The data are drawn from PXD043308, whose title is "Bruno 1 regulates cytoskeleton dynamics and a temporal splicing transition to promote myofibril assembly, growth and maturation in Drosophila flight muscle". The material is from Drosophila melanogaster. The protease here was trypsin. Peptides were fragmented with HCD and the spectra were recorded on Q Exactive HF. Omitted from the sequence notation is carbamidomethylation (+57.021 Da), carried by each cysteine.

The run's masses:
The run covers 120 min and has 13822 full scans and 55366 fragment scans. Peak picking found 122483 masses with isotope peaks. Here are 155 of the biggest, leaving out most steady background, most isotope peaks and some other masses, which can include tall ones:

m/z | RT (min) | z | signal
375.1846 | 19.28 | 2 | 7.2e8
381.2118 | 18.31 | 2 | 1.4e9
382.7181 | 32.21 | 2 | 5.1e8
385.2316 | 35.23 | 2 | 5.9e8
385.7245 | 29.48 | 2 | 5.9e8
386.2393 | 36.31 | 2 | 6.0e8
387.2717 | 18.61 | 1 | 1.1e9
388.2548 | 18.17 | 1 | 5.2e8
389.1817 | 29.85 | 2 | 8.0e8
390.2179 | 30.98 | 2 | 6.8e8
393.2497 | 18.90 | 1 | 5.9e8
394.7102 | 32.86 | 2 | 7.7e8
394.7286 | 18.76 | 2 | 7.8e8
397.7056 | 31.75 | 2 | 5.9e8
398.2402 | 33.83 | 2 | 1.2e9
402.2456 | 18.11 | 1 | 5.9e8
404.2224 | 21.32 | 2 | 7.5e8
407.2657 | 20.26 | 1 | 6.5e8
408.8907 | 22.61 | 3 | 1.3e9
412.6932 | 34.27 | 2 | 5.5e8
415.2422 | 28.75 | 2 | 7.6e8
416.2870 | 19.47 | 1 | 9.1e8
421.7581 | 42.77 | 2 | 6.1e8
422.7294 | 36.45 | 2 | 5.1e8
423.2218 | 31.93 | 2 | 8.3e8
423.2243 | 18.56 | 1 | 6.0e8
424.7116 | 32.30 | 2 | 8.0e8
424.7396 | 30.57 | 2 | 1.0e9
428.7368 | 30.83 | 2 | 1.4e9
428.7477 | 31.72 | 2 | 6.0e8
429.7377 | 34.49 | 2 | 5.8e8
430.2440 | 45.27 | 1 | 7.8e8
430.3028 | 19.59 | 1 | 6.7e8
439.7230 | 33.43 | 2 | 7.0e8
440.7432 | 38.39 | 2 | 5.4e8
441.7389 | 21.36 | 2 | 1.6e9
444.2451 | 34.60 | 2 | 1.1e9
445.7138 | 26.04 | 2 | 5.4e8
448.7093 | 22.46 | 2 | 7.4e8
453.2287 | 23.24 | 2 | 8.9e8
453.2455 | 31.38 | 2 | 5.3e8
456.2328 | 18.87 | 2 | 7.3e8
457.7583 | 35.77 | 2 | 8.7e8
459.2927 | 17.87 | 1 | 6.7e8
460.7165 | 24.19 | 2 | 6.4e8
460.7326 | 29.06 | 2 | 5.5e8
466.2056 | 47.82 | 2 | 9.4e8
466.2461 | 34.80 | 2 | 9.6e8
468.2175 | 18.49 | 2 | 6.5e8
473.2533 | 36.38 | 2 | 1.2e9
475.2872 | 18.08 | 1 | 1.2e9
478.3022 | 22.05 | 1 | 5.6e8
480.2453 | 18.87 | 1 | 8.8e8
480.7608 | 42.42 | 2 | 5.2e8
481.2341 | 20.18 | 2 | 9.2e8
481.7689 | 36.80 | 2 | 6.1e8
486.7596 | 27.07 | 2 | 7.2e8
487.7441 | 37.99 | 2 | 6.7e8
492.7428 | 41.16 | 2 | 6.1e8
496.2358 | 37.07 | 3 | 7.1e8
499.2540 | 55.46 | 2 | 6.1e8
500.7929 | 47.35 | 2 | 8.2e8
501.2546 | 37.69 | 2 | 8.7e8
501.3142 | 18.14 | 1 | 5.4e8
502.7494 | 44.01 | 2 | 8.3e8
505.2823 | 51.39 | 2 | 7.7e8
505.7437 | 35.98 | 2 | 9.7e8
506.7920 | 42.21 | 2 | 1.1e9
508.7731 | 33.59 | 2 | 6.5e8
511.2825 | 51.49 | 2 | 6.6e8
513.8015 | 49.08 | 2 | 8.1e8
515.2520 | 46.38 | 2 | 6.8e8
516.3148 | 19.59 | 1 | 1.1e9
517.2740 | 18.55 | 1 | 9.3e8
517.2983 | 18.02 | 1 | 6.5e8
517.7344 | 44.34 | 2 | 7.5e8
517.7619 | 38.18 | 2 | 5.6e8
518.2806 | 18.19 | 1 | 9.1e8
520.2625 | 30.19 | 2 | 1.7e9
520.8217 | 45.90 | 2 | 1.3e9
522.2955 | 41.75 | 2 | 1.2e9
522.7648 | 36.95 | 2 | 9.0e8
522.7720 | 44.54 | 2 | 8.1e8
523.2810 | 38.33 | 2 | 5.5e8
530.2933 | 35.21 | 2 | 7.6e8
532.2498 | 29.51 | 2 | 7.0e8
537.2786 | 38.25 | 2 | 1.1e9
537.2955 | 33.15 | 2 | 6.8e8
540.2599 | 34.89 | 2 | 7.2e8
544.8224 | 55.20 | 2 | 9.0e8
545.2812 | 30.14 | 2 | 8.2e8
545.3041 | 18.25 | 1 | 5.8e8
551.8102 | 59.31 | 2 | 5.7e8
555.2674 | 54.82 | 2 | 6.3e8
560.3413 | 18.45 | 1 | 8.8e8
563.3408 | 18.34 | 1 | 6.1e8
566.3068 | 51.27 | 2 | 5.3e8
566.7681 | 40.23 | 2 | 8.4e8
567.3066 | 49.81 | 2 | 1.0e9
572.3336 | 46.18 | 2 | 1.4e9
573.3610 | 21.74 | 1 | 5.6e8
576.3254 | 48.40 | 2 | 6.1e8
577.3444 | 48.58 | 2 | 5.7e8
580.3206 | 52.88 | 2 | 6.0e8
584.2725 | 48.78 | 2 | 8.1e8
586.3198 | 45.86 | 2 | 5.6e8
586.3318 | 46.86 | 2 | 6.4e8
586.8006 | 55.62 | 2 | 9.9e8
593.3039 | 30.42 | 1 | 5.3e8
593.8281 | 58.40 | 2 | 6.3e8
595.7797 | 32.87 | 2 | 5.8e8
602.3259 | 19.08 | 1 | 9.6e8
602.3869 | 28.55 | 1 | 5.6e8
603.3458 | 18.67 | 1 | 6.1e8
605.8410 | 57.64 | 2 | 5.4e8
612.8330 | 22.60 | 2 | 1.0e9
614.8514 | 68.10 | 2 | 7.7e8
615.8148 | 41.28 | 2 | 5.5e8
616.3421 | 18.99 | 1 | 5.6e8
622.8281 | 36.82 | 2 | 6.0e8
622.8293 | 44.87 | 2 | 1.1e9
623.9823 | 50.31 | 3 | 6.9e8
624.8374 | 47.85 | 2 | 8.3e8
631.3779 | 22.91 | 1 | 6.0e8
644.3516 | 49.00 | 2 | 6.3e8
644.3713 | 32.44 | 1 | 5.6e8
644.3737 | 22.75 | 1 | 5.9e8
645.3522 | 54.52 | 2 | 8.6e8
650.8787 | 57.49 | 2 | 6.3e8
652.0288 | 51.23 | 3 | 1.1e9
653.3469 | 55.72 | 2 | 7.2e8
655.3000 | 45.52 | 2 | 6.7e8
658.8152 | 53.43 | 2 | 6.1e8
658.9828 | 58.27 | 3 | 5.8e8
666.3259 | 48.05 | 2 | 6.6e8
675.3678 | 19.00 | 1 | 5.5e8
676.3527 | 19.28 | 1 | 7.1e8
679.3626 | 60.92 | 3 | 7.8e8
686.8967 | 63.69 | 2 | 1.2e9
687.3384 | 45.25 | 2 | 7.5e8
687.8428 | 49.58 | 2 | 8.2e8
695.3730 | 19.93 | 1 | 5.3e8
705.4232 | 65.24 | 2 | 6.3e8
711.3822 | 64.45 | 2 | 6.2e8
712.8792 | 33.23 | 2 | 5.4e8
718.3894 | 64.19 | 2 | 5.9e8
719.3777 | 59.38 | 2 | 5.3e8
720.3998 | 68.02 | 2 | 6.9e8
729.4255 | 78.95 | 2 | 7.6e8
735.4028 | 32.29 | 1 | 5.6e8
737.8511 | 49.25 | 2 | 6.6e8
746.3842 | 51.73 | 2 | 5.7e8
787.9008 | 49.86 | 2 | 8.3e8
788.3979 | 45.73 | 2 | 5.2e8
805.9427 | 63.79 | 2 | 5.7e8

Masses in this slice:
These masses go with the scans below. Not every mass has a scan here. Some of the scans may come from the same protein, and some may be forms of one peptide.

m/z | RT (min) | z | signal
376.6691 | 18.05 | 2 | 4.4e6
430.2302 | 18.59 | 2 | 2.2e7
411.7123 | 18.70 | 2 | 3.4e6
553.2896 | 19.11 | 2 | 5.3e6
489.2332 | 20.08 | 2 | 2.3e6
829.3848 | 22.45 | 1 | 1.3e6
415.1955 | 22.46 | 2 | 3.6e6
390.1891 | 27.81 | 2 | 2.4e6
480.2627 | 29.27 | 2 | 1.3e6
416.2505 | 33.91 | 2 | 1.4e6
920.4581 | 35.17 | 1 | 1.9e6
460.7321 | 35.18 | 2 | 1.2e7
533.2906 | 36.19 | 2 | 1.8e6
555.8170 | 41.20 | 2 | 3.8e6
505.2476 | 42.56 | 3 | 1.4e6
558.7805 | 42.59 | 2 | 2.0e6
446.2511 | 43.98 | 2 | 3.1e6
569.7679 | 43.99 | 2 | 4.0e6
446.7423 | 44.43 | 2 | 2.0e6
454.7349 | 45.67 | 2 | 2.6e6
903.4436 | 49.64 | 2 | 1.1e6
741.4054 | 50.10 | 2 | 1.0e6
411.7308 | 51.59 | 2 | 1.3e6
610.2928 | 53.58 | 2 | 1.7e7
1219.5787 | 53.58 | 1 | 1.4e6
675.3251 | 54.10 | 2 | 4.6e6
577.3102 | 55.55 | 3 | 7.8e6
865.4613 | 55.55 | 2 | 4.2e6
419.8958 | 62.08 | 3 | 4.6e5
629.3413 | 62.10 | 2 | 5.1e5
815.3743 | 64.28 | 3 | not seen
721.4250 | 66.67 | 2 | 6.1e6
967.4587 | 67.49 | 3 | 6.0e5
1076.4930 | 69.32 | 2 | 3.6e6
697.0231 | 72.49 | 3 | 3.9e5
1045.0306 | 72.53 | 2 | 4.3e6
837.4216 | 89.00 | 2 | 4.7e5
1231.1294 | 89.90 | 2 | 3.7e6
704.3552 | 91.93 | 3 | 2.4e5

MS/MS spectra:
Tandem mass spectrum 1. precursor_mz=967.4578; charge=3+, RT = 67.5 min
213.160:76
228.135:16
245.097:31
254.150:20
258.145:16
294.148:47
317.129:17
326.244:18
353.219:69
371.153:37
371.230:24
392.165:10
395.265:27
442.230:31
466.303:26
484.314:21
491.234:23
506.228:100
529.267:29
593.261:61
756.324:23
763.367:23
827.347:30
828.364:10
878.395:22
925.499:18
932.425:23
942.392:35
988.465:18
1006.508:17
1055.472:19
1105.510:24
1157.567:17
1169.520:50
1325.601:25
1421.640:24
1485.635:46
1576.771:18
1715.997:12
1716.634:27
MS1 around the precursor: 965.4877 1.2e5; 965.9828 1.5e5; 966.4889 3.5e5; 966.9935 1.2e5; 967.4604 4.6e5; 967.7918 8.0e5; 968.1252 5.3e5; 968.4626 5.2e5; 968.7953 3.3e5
What it could be:
#1 VIISAPSADAPM[+15.9949]FVCGVNLDAYSPDM[+15.9949]K | firm
Identified fragments:
294.15 y2 +M[+15.9949]K
506.23 y4 +PD
593.26 y5 +S
756.32 y6 +Y
942.39 y8 +DA
1055.47 y9 +L
1169.52 y10 +N
1325.60 y12 +GV
1485.64 y13 +C
213.16 b2 +VI
326.24 b3 +I
484.31 b5 +SA
925.50 b10
442.23 y4-CH4SO
763.37 y7-CH4SO
878.40 y8-CH4SO
1105.51 y10-CH4SO
1421.64 y13-CH4SO
395.27 b4-H2O
466.30 b5-H2O
228.14 NL internal
245.10 PM[+15.9949] internal
317.13 VCG internal
392.17 PM[+15.9949]F internal
491.23 PM[+15.9949]FV internal

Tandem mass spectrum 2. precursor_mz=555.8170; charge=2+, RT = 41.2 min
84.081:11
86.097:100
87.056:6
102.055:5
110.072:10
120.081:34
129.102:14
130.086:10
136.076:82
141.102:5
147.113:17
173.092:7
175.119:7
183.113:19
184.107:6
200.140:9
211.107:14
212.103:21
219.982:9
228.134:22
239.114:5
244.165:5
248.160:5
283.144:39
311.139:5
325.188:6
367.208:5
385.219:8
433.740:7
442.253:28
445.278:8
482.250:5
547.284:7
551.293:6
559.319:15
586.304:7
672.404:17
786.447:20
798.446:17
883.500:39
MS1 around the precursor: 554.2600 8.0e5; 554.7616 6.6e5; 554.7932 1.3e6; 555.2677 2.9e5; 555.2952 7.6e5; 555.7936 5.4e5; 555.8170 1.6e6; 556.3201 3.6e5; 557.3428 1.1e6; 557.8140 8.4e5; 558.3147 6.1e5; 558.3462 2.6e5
What it could be:
#1 INPNLNANLK | firm
Identified fragments:
147.11 y1 +K
445.28 y4 +ANL
559.32 y5 +N
672.40 y6 +L
786.45 y7 +N
883.50 y8 +P
442.25 y8++
228.13 b2 +IN
325.19 b3 +P
129.10 y1-H2O
130.09 y1-NH3
433.74 y8-NH3++
211.11 b2-NH3
200.14 a2
184.11 NP-CO internal
212.10 NP internal
84.08 imm K-NH3
86.10 imm L/I
87.06 imm N

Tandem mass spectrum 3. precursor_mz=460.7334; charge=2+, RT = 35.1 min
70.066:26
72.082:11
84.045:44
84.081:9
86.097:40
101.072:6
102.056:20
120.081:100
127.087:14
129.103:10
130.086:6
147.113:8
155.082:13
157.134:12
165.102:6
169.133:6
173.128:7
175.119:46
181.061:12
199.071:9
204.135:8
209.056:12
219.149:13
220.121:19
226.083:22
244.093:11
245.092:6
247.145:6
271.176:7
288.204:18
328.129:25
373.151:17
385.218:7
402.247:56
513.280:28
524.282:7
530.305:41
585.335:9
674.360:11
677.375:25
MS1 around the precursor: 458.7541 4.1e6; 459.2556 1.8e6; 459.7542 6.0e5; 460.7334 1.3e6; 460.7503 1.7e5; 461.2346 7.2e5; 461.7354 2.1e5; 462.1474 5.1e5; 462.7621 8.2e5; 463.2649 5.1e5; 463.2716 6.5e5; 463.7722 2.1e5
What it could be:
#1 ENFQNIR | firm
Identified fragments:
175.12 y1 +R
288.20 y2 +I
402.25 y3 +N
530.31 y4 +Q
677.38 y5 +F
244.09 b2 +EN
271.18 y2-NH3
385.22 y3-NH3
513.28 y4-NH3
226.08 b2-H2O
373.15 b3-H2O
102.06 a1
84.05 imm E-H2O
86.10 imm L/I
101.07 imm Q
120.08 imm F

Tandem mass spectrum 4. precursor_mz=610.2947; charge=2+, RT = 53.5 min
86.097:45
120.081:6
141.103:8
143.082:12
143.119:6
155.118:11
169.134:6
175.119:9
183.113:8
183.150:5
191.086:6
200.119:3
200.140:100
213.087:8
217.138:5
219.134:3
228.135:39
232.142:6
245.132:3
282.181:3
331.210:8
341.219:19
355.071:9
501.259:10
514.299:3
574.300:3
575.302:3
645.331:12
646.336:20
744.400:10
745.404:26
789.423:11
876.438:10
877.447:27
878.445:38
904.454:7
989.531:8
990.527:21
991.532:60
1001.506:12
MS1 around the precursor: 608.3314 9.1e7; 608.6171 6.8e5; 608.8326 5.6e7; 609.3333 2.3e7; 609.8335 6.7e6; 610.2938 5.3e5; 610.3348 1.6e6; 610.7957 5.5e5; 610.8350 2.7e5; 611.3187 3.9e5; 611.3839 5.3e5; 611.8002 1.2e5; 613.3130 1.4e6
What it could be:
#1 SMPDFQELPR | firm
Identified fragments:
175.12 y1 +R
514.30 y4 +ELP
789.42 y6 +FQ
904.45 y7 +D
1001.51 y8 +P
501.26 y8++
191.09 a2
86.10 imm L/I
120.08 imm F

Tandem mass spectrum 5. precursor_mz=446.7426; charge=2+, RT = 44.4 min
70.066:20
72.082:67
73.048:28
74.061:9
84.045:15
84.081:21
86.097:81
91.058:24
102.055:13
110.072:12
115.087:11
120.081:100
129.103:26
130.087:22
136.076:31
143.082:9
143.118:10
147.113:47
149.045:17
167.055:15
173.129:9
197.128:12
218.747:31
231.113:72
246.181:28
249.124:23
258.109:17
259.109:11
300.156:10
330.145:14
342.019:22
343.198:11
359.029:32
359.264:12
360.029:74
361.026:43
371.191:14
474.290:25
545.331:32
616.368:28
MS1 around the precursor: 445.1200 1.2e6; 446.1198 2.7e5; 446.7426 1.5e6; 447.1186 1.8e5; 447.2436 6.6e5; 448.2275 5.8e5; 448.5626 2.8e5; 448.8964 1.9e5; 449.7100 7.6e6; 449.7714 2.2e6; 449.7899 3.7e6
What it could be:
#1 EFAADIVK | firm
Identified fragments:
147.11 y1 +K
246.18 y2 +V
359.26 y3 +I
474.29 y4 +D
545.33 y5 +A
616.37 y6 +A
129.10 y1-H2O
130.09 y1-NH3
259.11 b2-H2O
330.15 b3-H2O
102.06 a1
249.12 a2
115.09 AA-CO internal
143.08 AA internal
258.11 AAD internal
300.16 ADI internal
371.19 AADI internal
72.08 imm V
84.05 imm E-H2O
84.08 imm K-NH3
86.10 imm L/I
120.08 imm F

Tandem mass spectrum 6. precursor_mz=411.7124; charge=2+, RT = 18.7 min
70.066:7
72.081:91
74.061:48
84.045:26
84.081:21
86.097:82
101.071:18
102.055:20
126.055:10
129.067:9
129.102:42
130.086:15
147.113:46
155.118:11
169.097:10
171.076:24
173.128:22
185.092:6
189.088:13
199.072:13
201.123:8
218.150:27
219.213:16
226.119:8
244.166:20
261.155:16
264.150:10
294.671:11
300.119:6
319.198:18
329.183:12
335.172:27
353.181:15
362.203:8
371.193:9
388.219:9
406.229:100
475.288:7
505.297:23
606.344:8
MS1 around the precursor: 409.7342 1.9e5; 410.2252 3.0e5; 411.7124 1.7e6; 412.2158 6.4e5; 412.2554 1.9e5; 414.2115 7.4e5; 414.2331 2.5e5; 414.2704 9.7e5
What it could be:
#1 ESTVSTAK | firm
Identified fragments:
147.11 y1 +K
218.15 y2 +A
319.20 y3 +T
406.23 y4 +S
505.30 y5 +V
606.34 y6 +T
129.10 y1-H2O
130.09 y1-NH3
201.12 y2-NH3
388.22 y4-H2O
294.67 y6-H2O++
199.07 b2-H2O
300.12 b3-H2O
102.06 a1
189.09 a2
72.08 imm V
74.06 imm T
84.05 imm E-H2O
84.08 imm K-NH3

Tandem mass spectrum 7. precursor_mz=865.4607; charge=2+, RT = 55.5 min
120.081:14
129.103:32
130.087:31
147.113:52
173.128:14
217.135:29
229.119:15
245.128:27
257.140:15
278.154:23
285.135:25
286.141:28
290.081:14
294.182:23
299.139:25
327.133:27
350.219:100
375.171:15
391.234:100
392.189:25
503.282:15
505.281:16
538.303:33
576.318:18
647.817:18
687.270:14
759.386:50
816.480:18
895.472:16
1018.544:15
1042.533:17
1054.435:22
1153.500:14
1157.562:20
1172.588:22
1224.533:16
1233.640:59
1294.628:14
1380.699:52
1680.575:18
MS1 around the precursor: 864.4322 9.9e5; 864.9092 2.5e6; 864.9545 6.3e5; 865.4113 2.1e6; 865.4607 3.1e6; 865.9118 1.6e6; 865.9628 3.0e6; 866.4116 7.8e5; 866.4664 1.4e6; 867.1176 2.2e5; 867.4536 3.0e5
What it could be:
#1 VLHFGSASDSLIEQVK | good
Identified fragments:
147.11 y1 +K
503.28 y4 +EQV
816.48 y7 +SLI
1018.54 y9 +SD
1233.64 y12 +GSA
1380.70 y13 +F
759.39 y14++ +H
350.22 b3 +VLH
129.10 y1-H2O
130.09 y1-NH3
120.08 imm F
Looks chimeric with: TTTMHDFGYVALNMK [z=2] - y2 278.15, y4 505.28, y5 576.32, y8 895.47, b9 1054.44, b10 1153.50, y10 1157.56, b11 1224.53, y11 1294.63

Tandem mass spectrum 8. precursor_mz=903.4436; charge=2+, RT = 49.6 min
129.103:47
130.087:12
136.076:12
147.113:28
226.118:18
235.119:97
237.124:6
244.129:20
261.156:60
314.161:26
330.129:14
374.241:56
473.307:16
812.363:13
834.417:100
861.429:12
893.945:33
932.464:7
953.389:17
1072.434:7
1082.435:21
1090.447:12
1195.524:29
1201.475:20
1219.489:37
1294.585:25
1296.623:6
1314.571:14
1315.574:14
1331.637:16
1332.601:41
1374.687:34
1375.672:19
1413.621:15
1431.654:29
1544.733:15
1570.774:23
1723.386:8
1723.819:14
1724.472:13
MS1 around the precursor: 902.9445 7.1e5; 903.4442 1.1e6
What it could be:
#1 HPPSTYEYDELVLNK via the M+1 peak | firm
Identified fragments:
147.11 y1 +K
261.16 y2 +N
374.24 y3 +L
473.31 y4 +V
1570.77 y13
834.42 y14++ +P
235.12 b2 +HP
812.36 b7
1090.45 b9 +YD
1219.49 b10 +E
1332.60 b11 +L
1431.65 b12 +V
1544.73 b13 +L
129.10 y1-H2O
130.09 y1-NH3
244.13 y2-NH3
314.16 b3-H2O
1072.43 b9-H2O
1201.48 b10-H2O
1314.57 b11-H2O
1413.62 b12-H2O
893.95 prec-H2O++
136.08 imm Y
1315.57 b11-H2O 13C

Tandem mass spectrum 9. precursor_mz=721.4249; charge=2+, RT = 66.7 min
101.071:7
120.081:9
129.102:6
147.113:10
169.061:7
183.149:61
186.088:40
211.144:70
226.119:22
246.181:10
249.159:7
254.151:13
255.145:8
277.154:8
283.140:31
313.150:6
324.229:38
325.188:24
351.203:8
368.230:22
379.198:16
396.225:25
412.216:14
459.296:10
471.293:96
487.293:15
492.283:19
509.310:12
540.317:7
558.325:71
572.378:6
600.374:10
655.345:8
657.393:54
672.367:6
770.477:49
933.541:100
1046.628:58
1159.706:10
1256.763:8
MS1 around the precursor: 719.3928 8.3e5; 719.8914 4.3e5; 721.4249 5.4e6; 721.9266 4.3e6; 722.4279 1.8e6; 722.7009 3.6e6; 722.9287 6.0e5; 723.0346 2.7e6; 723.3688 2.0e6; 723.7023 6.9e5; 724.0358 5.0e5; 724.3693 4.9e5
What it could be:
#1 ANPLLYLVSPQVK | firm
Identified fragments:
147.11 y1 +K
246.18 y2 +V
471.29 y4 +PQ
558.33 y5 +S
657.39 y6 +V
770.48 y7 +L
933.54 y8 +Y
1046.63 y9 +L
1159.71 y10 +L
1256.76 y11 +P
186.09 b2 +AN
283.14 b3 +P
396.23 b4 +L
509.31 b5 +L
672.37 b6 +Y
129.10 y1-H2O
540.32 y5-H2O
169.06 b2-NH3
379.20 b4-NH3
492.28 b5-NH3
655.35 b6-NH3
255.15 a3
368.23 a4
183.15 PL-CO internal
211.14 PL internal
226.12 PQ internal
249.16 LY-CO internal
277.15 LY internal
313.15 SPQ internal
324.23 PLL internal
325.19 NPL internal
487.29 PLLY internal
600.37 PLLYL internal
101.07 imm Q

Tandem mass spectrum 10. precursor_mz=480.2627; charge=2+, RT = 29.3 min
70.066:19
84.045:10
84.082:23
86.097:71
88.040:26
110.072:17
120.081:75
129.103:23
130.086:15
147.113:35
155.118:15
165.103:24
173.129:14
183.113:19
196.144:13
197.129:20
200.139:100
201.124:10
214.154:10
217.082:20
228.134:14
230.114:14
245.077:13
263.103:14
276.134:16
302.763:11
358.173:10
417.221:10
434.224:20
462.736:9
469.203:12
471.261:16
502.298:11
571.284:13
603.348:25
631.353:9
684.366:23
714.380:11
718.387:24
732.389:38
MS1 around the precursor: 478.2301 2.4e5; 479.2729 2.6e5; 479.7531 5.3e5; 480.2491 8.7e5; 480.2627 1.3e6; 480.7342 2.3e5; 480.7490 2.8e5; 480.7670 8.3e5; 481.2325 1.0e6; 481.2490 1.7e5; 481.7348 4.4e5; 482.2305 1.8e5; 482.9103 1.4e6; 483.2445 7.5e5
What it could be:
#1 NLETANAVK | firm
Identified fragments:
147.11 y1 +K
502.30 y5
603.35 y6 +T
732.39 y7 +E
228.13 b2 +NL
129.10 y1-H2O
130.09 y1-NH3
714.38 y7-H2O
200.14 a2
471.26 prec-H2O++
358.17 TANA internal
84.05 imm E-H2O
84.08 imm K-NH3
86.10 imm L/I

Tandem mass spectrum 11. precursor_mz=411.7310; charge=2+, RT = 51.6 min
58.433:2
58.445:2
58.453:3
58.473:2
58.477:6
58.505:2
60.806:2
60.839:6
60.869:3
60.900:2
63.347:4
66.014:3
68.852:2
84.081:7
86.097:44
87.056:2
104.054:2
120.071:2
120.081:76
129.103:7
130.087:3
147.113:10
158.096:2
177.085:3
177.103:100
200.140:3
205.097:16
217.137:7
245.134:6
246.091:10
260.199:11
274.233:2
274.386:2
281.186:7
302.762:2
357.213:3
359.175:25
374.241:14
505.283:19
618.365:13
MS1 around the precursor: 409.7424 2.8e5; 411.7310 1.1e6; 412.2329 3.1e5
What it could be:
#1 GFLMNLK | firm
Identified fragments:
147.11 y1 +K
260.20 y2 +L
374.24 y3 +N
505.28 y4 +M
618.37 y5 +L
205.10 b2 +GF
129.10 y1-H2O
130.09 y1-NH3
357.21 y3-NH3
177.10 a2
217.14 LM-CO internal
245.13 LM internal
246.09 MN internal
359.18 LMN internal
84.08 imm K-NH3
86.10 imm L/I
87.06 imm N
104.05 imm M
120.08 imm F

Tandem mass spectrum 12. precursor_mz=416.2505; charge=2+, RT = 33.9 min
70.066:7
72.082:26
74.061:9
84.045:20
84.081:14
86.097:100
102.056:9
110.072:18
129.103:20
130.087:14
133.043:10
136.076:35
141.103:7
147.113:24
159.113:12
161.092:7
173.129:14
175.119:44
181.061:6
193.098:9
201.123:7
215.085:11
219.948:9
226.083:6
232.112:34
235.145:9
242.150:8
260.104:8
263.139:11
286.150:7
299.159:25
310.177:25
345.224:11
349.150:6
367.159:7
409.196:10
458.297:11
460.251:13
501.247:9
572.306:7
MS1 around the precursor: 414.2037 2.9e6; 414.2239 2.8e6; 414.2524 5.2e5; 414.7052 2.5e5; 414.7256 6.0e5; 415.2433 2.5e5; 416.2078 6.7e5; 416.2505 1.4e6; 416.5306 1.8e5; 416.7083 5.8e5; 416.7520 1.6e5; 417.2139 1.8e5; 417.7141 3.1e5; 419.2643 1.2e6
What it could be:
#1 LSSVNLAK | tentative
Identified fragments:
147.11 y1 +K
201.12 b2 +LS
129.10 y1-H2O
130.09 y1-NH3
173.13 a2
72.08 imm V
84.08 imm K-NH3
86.10 imm L/I

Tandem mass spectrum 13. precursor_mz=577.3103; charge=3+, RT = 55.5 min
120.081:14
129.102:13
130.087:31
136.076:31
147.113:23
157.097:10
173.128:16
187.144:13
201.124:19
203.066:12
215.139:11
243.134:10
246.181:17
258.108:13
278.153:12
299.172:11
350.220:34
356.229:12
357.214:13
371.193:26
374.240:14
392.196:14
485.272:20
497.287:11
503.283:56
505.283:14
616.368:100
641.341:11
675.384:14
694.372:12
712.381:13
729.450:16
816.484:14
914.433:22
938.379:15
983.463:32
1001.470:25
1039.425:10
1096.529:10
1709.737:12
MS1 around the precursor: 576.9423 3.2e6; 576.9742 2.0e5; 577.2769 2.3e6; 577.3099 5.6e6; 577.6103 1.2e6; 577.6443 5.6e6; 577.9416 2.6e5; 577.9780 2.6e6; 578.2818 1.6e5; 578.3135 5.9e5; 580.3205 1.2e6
The same neutral mass as scan 7, at another charge and at about the same time. The peaks in common include scan 7's b3, y1, y4 and y7.
What it could be:
#1 VLHFGSASDSLIEQVK | firm
Identified fragments:
147.11 y1 +K
246.18 y2 +V
374.24 y3 +Q
503.28 y4 +E
616.37 y5 +I
729.45 y6 +L
816.48 y7 +S
350.22 b3 +VLH
497.29 b4 +F
641.34 b6 +GS
712.38 b7 +A
914.43 b9 +SD
1001.47 b10 +S
129.10 y1-H2O
130.09 y1-NH3
356.23 y3-H2O
357.21 y3-NH3
485.27 y4-H2O
694.37 b7-H2O
983.46 b10-H2O
173.13 SL-CO internal
201.12 SL internal
203.07 SD internal
215.14 IE-CO internal
243.13 IE internal
258.11 EQ internal
371.19 IEQ internal
120.08 imm F

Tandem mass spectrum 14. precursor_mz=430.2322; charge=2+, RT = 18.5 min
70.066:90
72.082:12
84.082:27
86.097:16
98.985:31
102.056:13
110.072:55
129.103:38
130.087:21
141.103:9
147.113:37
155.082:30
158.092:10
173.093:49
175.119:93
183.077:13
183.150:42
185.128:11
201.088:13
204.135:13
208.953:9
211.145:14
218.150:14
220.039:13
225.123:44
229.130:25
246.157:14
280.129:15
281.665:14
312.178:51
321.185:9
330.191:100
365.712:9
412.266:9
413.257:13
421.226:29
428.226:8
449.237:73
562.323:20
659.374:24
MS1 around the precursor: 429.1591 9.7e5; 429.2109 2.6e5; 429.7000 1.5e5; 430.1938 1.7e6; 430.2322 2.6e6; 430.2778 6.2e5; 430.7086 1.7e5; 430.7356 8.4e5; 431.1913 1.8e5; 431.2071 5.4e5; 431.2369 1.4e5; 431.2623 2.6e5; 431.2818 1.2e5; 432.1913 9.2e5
What it could be:
#1 EAPLHHR | firm
Identified fragments:
175.12 y1 +R
312.18 y2 +H
449.24 y3 +H
562.32 y4 +L
281.67 y4++
659.37 y5 +P
330.19 y5++
365.71 y6++ +A
201.09 b2 +EA
158.09 y1-NH3
183.08 b2-H2O
280.13 b3-H2O
102.06 a1
173.09 a2
421.23 prec-H2O++
183.15 PL-CO internal
211.15 PL internal
70.07 imm P
86.10 imm L/I
110.07 imm H

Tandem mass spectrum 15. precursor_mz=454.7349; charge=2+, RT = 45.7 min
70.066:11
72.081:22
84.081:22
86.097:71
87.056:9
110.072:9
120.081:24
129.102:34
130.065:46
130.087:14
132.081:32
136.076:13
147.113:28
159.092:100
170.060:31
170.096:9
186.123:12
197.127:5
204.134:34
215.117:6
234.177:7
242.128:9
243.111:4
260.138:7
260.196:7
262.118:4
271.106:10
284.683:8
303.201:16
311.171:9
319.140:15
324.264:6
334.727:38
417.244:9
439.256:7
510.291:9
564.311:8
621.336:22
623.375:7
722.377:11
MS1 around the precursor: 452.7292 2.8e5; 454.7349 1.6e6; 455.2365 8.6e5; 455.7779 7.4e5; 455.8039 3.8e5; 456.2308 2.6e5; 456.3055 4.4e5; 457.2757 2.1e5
What it could be:
#1 WTGFNVGK | firm
Identified fragments:
147.11 y1 +K
204.13 y2 +G
303.20 y3 +V
417.24 y4 +N
564.31 y5 +F
621.34 y6 +G
311.17 y6++
722.38 y7 +T
129.10 y1-H2O
130.09 y1-NH3
186.12 y2-H2O
260.14 a2
262.12 FN internal
319.14 GFN internal
72.08 imm V
84.08 imm K-NH3
87.06 imm N
120.08 imm F
159.09 imm W

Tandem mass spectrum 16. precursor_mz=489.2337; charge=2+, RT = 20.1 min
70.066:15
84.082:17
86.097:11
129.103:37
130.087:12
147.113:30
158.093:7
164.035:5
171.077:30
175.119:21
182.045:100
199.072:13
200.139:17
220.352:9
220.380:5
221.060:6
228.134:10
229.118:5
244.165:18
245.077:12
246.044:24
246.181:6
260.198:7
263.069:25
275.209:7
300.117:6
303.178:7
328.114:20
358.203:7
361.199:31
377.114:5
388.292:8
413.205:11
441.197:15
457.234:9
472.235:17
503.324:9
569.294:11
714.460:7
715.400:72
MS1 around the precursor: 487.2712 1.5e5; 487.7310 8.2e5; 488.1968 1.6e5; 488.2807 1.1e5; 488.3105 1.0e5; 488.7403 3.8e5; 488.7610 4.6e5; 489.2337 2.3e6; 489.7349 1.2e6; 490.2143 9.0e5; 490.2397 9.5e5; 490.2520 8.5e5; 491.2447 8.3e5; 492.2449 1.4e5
What it could be:
#1 DM[+15.9949]PDDLKK | firm
Identified fragments:
147.11 y1 +K
275.21 y2 +K
388.29 y3 +L
503.32 y4 +D
715.40 y6 +PD
358.20 y6++
263.07 b2 +DM[+15.9949]
129.10 y1-H2O
130.09 y1-NH3
199.07 b2-CH4SO
457.23 prec-CH4SO++
328.11 PDD internal
441.20 PDDL internal
569.29 PDDLK internal
70.07 imm P
84.08 imm K-NH3
86.10 imm L/I

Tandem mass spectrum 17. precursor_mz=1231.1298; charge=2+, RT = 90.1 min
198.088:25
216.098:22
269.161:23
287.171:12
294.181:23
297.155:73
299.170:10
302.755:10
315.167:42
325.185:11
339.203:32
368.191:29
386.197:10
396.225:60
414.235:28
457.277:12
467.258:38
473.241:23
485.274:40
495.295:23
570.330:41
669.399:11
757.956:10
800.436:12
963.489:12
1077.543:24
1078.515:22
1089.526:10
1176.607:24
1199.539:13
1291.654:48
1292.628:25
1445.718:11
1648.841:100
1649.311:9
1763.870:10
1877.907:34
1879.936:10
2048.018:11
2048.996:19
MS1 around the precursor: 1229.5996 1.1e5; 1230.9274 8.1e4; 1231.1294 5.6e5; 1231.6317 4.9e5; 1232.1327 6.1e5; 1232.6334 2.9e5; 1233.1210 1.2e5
What it could be:
#1 GASVVAVNDPFIDVNYMVYLFK | firm
Identified fragments:
294.18 y2 +FK
570.33 y4 +YL
669.40 y5 +V
800.44 y6 +M
963.49 y7 +Y
1077.54 y8 +N
1176.61 y9 +V
1291.65 y10 +D
1648.84 y13 +PFI
1763.87 y14 +D
1877.91 y15 +N
2048.02 y17 +AV
216.10 b3 +GAS
315.17 b4 +V
414.24 b5 +V
485.27 b6 +A
198.09 b3-H2O
297.16 b4-H2O
396.23 b5-H2O
467.26 b6-H2O
287.17 a4
457.28 a6
473.24 DPFI internal

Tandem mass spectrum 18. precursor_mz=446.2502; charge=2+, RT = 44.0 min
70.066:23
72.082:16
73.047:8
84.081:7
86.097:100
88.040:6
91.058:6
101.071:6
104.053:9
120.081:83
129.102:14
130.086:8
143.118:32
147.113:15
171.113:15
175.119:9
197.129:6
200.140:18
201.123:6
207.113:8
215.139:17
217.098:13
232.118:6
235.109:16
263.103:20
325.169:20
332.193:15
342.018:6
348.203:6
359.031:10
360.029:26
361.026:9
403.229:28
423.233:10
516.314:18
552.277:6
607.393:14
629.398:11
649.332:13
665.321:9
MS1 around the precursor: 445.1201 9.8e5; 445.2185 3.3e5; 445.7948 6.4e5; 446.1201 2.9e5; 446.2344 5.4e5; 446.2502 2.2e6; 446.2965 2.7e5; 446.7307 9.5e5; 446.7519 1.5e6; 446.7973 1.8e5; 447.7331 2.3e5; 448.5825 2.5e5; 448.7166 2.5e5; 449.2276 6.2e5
What it could be:
#1 FDIIAGQK | firm
Identified fragments:
147.11 y1 +K
332.19 y3 +GQ
403.23 y4 +A
516.31 y5 +I
629.40 y6 +I
263.10 b2 +FD
129.10 y1-H2O
130.09 y1-NH3
235.11 a2
84.08 imm K-NH3
86.10 imm L/I
88.04 imm D
101.07 imm Q
120.08 imm F

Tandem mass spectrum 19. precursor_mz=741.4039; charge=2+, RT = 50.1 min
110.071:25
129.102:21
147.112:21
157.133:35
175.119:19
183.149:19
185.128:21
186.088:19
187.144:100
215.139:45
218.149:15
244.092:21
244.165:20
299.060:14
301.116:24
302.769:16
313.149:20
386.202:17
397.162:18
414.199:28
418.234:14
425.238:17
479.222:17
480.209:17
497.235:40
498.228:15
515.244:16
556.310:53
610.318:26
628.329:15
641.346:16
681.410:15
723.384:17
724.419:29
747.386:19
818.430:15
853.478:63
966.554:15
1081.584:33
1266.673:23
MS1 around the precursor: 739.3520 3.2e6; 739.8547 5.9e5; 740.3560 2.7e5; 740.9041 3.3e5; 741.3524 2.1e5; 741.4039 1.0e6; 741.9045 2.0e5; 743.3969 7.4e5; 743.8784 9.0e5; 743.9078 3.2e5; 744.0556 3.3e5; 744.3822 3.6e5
What it could be:
#1 TLGQDIIPSPSQPK via the M+1 peak | firm
Identified fragments:
147.11 y1 +K
244.17 y2 +P
556.31 y5 +PSQ
853.48 y8 +IPS
966.55 y9 +I
1081.58 y10 +D
1266.67 y12 +GQ
215.14 b2 +TL
515.24 b5 +GQD
628.33 b6 +I
129.10 y1-H2O
418.23 y8-H2O++
497.24 b5-H2O
610.32 b6-H2O
187.14 a2
186.09 GQ internal
244.09 QD internal
301.12 GQD internal
313.15 PSQ internal
414.20 LGQD internal

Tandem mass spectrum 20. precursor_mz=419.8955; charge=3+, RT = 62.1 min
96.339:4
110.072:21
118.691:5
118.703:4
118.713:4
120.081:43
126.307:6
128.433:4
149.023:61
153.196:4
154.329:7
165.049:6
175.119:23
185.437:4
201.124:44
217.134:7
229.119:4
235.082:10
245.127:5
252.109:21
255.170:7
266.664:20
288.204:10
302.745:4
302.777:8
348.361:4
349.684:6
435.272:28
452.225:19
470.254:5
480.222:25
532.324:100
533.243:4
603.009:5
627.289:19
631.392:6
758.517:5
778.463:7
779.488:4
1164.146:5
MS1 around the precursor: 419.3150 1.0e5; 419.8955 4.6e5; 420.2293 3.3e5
What it could be:
#1 DINHFVPFLR | firm
Identified fragments:
175.12 y1 +R
288.20 y2 +L
435.27 y3 +F
532.32 y4 +P
266.66 y4++
631.39 y5 +V
778.46 y6 +F
229.12 b2 +DI
480.22 b4 +NH
627.29 b5 +F
201.12 a2
452.23 a4
217.13 PF-CO internal
245.13 PF internal
252.11 NH internal
110.07 imm H
120.08 imm F

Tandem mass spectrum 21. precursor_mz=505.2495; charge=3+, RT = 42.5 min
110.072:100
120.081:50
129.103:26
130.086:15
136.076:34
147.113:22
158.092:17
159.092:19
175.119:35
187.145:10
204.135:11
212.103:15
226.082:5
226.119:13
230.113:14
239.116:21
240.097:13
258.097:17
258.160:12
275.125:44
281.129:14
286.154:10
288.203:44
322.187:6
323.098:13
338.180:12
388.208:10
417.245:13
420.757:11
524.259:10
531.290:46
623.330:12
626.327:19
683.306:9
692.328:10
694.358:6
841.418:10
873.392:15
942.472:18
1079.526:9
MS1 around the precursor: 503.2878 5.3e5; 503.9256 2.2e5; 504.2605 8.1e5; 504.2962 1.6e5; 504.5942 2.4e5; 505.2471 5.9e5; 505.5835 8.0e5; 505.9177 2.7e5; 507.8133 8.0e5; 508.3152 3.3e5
What it could be:
#1 QQVWVSCN[+0.9840]GHLGK | fair
Identified fragments:
147.11 y1 +K
204.14 y2 +G
626.33 y6
873.39 y8 +SC
129.10 y1-H2O
130.09 y1-NH3
239.12 b2-H2O
240.10 b2-NH3
338.18 b3-H2O
524.26 b4-H2O
623.33 b5-H2O
110.07 imm H
159.09 imm W

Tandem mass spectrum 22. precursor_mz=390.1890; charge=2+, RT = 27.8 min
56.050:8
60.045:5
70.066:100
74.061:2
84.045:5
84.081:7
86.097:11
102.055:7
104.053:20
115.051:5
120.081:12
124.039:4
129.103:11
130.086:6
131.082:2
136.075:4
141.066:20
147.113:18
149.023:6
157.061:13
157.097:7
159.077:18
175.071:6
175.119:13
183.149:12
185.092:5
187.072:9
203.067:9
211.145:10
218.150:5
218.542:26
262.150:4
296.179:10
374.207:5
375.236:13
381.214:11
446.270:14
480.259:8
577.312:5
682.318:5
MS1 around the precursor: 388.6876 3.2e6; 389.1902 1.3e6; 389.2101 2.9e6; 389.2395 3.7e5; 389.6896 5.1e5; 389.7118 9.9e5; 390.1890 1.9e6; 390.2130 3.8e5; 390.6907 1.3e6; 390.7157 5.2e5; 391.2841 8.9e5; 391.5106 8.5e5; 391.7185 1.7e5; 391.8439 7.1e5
What it could be:
#1 SDMAISR | firm
Identified fragments:
175.12 y1 +R
262.15 y2 +S
375.24 y3 +I
446.27 y4 +A
577.31 y5 +M
203.07 b2 +SD
60.05 a1
175.07 a2
86.10 imm L/I
104.05 imm M

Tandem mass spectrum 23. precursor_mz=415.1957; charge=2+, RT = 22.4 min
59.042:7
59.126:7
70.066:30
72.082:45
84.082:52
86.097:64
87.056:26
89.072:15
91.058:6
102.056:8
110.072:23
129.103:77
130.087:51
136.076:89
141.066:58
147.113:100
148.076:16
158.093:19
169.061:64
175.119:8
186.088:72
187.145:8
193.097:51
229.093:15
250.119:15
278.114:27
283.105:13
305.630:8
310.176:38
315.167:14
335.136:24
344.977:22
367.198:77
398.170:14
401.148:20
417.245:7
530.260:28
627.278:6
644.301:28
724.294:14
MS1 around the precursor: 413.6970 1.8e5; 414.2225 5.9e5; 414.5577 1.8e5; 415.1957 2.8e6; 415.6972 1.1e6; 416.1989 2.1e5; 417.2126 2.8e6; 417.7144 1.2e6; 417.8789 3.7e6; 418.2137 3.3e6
What it could be:
#1 ANNYGYK | firm
Identified fragments:
147.11 y1 +K
310.18 y2 +Y
367.20 y3 +G
530.26 y4 +Y
644.30 y5 +N
186.09 b2 +AN
129.10 y1-H2O
130.09 y1-NH3
627.28 y5-NH3
169.06 b2-NH3
283.11 b3-NH3
158.09 a2
229.09 NN internal
250.12 NY-CO internal
278.11 NY internal
335.14 NYG internal
84.08 imm K-NH3
87.06 imm N
136.08 imm Y

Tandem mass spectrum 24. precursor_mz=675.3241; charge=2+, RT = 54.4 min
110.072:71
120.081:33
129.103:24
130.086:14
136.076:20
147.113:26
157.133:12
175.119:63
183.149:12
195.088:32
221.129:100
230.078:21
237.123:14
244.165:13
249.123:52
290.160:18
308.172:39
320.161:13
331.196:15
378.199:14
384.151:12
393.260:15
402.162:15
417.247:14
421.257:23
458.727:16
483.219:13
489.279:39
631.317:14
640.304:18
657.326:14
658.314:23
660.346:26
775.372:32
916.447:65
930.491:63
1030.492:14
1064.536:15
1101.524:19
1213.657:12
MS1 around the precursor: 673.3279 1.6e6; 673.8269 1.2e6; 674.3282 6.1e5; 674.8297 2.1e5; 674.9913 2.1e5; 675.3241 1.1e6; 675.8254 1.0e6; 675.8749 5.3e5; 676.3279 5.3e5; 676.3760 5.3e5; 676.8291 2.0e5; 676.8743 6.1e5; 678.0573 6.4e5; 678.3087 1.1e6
What it could be:
#1 TFANPEDLMSPK | firm
Identified fragments:
147.11 y1 +K
244.17 y2 +P
331.20 y3 +S
916.45 y8
458.73 y8++
1030.49 y9 +N
1101.52 y10 +A
249.12 b2 +TF
320.16 b3 +A
129.10 y1-H2O
130.09 y1-NH3
221.13 a2
120.08 imm F

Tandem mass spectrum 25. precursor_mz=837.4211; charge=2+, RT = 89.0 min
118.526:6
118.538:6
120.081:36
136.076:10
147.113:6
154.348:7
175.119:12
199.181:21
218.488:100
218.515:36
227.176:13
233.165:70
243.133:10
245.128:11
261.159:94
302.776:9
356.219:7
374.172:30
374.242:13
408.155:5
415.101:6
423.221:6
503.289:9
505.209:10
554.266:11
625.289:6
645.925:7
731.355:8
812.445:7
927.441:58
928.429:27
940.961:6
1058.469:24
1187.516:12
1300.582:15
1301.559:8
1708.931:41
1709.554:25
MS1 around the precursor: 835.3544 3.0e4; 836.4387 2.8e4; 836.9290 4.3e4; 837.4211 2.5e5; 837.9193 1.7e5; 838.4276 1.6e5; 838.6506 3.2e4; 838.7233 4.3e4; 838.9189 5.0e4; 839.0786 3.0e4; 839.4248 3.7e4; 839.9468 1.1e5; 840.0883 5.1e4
What it could be:
#1 LFILEMPFEMFEK | firm
Identified fragments:
147.11 y1 +K
423.22 y3 +FE
554.27 y4 +M
927.44 y7 +PFE
1058.47 y8 +M
1187.52 y9 +E
1300.58 y10 +L
261.16 b2 +LF
374.24 b3 +I
233.17 a2
199.18 IL-CO internal
227.18 IL internal
243.13 LE internal
245.13 PF internal
356.22 ILE internal
374.17 LEM internal
503.29 FILE internal
505.21 EMPF internal
120.08 imm F

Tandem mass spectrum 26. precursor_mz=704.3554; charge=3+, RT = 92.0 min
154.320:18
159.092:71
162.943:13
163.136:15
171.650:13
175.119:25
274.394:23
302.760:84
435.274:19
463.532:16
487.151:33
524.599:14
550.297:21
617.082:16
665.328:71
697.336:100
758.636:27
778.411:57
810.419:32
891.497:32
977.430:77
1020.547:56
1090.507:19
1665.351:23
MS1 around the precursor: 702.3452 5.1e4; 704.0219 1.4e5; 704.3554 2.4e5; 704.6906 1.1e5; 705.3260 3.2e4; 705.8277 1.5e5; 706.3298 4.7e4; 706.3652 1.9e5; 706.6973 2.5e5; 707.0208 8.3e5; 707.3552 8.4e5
What it could be:
#1 KPAESDYWIELIDDFLR via the M+1 peak | firm
Identified fragments:
175.12 y1 +R
435.27 y3 +FL
550.30 y4 +D
665.33 y5 +D
778.41 y6 +I
891.50 y7 +L
1020.55 y8 +E
977.43 b8
1090.51 b9 +I
159.09 imm W

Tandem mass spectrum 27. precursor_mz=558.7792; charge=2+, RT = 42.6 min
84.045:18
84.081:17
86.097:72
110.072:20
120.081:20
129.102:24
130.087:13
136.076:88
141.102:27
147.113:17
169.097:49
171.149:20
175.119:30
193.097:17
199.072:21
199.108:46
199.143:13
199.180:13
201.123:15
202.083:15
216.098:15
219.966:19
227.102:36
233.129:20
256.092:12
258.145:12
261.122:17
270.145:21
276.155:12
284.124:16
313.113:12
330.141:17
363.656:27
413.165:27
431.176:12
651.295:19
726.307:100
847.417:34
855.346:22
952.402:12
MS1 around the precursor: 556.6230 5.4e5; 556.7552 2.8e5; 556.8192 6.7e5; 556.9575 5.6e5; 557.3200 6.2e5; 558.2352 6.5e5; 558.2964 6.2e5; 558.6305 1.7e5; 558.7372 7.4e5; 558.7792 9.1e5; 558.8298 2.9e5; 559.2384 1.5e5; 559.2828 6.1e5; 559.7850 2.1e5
What it could be:
#1 PATPVGMAMGGK | fair
Identified fragments:
147.11 y1 +K
651.30 y7
847.42 y9 +PV
169.10 b2 +PA
270.15 b3 +T
129.10 y1-H2O
130.09 y1-NH3
141.10 a2
84.08 imm K-NH3

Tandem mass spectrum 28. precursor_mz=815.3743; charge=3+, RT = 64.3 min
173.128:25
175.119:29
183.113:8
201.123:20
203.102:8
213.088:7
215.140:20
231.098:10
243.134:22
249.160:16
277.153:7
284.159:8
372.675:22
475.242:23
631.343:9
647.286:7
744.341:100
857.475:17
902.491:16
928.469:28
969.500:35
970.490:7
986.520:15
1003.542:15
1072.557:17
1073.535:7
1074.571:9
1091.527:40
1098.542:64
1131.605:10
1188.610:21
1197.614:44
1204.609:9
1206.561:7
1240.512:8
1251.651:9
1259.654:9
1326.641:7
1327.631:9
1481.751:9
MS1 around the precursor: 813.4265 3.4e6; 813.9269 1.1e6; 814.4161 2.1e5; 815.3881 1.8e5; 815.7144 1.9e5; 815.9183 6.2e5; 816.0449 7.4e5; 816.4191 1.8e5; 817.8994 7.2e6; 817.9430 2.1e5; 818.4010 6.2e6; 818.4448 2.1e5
What it could be:
#1 SDGSTELYQCVIYLAPGDYHR | good
Identified fragments:
175.12 y1 +R
475.24 y3 +YH
647.29 y5 +GD
744.34 y6 +P
372.68 y6++
928.47 y8 +LA
1091.53 y9 +Y
1204.61 y10 +I
1240.51 b11

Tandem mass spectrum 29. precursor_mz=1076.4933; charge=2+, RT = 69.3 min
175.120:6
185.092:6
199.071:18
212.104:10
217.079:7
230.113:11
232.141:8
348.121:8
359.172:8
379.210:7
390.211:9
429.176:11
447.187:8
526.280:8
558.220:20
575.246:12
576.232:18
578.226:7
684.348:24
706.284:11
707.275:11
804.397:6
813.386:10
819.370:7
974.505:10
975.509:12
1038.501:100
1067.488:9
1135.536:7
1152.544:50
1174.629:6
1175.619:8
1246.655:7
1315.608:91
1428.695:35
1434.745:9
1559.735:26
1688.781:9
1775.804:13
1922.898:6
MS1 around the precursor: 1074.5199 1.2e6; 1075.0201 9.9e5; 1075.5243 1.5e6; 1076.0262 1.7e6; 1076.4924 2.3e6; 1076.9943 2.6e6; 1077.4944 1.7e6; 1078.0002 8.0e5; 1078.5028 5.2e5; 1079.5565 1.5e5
What it could be:
#1 QTFSEMIYNPQEGTFFGR | firm
Identified fragments:
175.12 y1 +R
232.14 y2 +G
379.21 y3 +F
526.28 y4 +F
684.35 y6 +GT
813.39 y7 +E
1038.50 y9 +PQ
1152.54 y10 +N
1315.61 y11 +Y
1428.70 y12 +I
1559.74 y13 +M
1688.78 y14 +E
1775.80 y15 +S
230.11 b2 +QT
212.10 b2-H2O
359.17 b3-H2O
447.19 b4-NH3
575.25 b5-H2O
576.23 b5-NH3
706.28 b6-H2O
707.28 b6-NH3
819.37 b7-H2O
1067.49 prec-H2O++
348.12 SEM internal
Looks chimeric with: VASEDSGASTATVGLWIDAGSR [z=2] - y4 390.21, y7 804.40, y9 974.51, y11 1174.63

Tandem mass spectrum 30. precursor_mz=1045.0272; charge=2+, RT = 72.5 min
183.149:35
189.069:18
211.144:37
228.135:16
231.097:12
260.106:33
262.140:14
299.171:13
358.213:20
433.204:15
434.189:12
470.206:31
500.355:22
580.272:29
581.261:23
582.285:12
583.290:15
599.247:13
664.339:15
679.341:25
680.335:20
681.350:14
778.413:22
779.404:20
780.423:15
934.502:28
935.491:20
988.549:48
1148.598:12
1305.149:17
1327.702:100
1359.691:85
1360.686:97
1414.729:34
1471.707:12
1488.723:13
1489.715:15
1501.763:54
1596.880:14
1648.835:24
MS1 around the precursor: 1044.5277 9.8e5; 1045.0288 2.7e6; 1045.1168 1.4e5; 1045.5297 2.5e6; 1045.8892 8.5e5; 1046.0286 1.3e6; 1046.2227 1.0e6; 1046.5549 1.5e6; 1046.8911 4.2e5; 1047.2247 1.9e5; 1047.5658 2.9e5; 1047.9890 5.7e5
What it could be:
#1 TEPLFSSPNQPFEDVLLR | good
Identified fragments:
500.36 y4
988.55 y8
1327.70 y11 +PNQ
1414.73 y12 +S
1501.76 y13 +S
1648.84 y14 +F
231.10 b2 +TE
358.21 PLF internal
Looks chimeric with: GMALNLEPDNVGVVVFGNDK [z=2] - b2 189.07, b3 260.11, y2 262.14, y4 433.20, y5 580.27, y6 679.34, y7 778.41, y9 934.50, y13 1359.69, y14 1488.72

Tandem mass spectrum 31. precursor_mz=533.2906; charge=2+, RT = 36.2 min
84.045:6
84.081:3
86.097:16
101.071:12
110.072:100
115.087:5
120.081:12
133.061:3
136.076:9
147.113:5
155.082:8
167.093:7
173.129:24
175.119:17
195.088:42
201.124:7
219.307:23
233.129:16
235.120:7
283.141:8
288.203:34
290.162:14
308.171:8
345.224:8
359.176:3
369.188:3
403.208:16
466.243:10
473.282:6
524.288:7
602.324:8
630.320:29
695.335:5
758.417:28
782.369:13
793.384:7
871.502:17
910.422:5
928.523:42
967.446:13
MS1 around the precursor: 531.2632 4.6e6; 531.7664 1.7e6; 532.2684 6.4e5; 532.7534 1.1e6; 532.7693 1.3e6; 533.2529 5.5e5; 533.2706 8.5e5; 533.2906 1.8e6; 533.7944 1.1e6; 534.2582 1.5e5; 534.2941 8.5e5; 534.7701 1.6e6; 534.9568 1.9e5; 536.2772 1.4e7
What it could be:
#1 HGLGVEQIGR | good
Identified fragments:
175.12 y1 +R
345.22 y3 +IG
473.28 y4 +Q
602.32 y5 +E
758.42 y7 +GV
871.50 y8 +L
928.52 y9 +G
195.09 b2 +HG
308.17 b3 +L
290.16 b3-H2O
167.09 a2
524.29 prec-H2O++
84.05 imm E-H2O
86.10 imm L/I
101.07 imm Q
110.07 imm H

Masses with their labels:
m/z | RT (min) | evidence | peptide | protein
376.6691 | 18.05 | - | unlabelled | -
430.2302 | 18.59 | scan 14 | EAPLHHR | Pisd
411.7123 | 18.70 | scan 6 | ESTVSTAK | Junctophilin (Q966S5)
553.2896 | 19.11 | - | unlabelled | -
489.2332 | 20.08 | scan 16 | DM[+15.9949]PDDLKK | nrv1
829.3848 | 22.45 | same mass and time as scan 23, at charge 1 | ANNYGYK | nrv1
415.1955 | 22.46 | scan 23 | ANNYGYK | nrv1
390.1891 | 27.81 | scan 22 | SDMAISR | Junctophilin (Q966S5)
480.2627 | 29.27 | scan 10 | NLETANAVK | LD11952p (D0IQ98)
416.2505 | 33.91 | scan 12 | LSSVNLAK (uncertain) | LD11952p (D0IQ98), if the peptide is right
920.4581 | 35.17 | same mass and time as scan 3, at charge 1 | ENFQNIR | nrv1
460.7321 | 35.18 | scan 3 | ENFQNIR | nrv1
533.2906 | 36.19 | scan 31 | HGLGVEQIGR | Junctophilin (Q966S5)
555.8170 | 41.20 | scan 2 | INPNLNANLK | Junctophilin (Q966S5)
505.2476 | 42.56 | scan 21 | QQVWVSCN[+0.9840]GHLGK (uncertain) | nrv1, if the peptide is right
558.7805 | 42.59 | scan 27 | PATPVGMAMGGK (uncertain) | Junctophilin (Q966S5), if the peptide is right
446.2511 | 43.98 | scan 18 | FDIIAGQK | Pisd
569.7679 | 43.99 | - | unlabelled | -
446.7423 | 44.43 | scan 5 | EFAADIVK | LD11952p (D0IQ98)
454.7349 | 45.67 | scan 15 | WTGFNVGK | Pisd
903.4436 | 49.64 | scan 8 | HPPSTYEYDELVLNK via the M+1 peak | Pisd
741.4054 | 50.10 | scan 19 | TLGQDIIPSPSQPK via the M+1 peak | Junctophilin (Q966S5)
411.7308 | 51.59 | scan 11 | GFLMNLK | Junctophilin (Q966S5)
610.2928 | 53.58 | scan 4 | SMPDFQELPR | Junctophilin (Q966S5)
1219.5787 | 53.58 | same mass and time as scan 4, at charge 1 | SMPDFQELPR | Junctophilin (Q966S5)
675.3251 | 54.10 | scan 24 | TFANPEDLMSPK | Mgstl-RA
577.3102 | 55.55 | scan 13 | VLHFGSASDSLIEQVK | Pisd
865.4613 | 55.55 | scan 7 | VLHFGSASDSLIEQVK | Pisd
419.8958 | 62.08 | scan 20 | DINHFVPFLR | mTTF
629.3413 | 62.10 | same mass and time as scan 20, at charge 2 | DINHFVPFLR | mTTF
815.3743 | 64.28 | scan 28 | SDGSTELYQCVIYLAPGDYHR | Pisd
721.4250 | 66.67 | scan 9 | ANPLLYLVSPQVK | Junctophilin (Q966S5)
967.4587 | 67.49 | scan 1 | VIISAPSADAPM[+15.9949]FVCGVNLDAYSPDM[+15.9949]K | Gapdh1
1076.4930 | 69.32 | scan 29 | QTFSEMIYNPQEGTFFGR | nrv1
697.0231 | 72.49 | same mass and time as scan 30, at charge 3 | TEPLFSSPNQPFEDVLLR | Junctophilin (Q966S5)
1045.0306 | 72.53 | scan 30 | TEPLFSSPNQPFEDVLLR | Junctophilin (Q966S5)
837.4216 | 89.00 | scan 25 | LFILEMPFEMFEK | mTTF
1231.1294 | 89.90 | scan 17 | GASVVAVNDPFIDVNYMVYLFK | Gapdh1
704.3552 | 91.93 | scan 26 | KPAESDYWIELIDDFLR via the M+1 peak | nrv1

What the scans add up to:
- Scans 1 and 17: 2 peptides of Glyceraldehyde-3-phosphate dehydrogenase 1 (Gapdh1, P07486). These scans cover residues 24-45 and 116-142 of its 332 residues.
- Scans 2, 4, 6, 9, 11, 19, 22, 30 and 31: 9 peptides of Junctophilin (jp, Q966S5). These scans cover residues 116-125, 145-152, 260-266, 428-434, 640-649, 893-910, 913-926, 972-981 and 1014-1026 of its 1054 residues. Scan 27 may belong here too.
- Scans 3, 16, 23, 26 and 29: 5 peptides of Sodium/potassium-transporting ATPase subunit beta-1 (nrv1, Q24046). These scans cover residues 22-39, 114-130, 168-174, 201-208 and 234-240 of its 309 residues. Scan 21 may belong here too.
- Scans 5 and 10: 2 peptides of LD11952p (CG7675-RB, D0IQ98). These scans cover residues 119-127 and 154-161 of its 370 residues. Scan 12 may belong here too.
- Scans 7, 8, 13, 14, 15, 18 and 28: 6 peptides of Phosphatidylserine decarboxylase proenzyme, mitochondrial (Pisd, Q9VCE0). These scans cover residues 65-71, 223-238, 271-291, 368-390 and 426-433 of its 447 residues.
- Scans 20 and 25: 2 peptides of Transcription termination factor, mitochondrial (mTTF, Q9V3F3). These scans cover residues 153-162 and 210-222 of its 410 residues.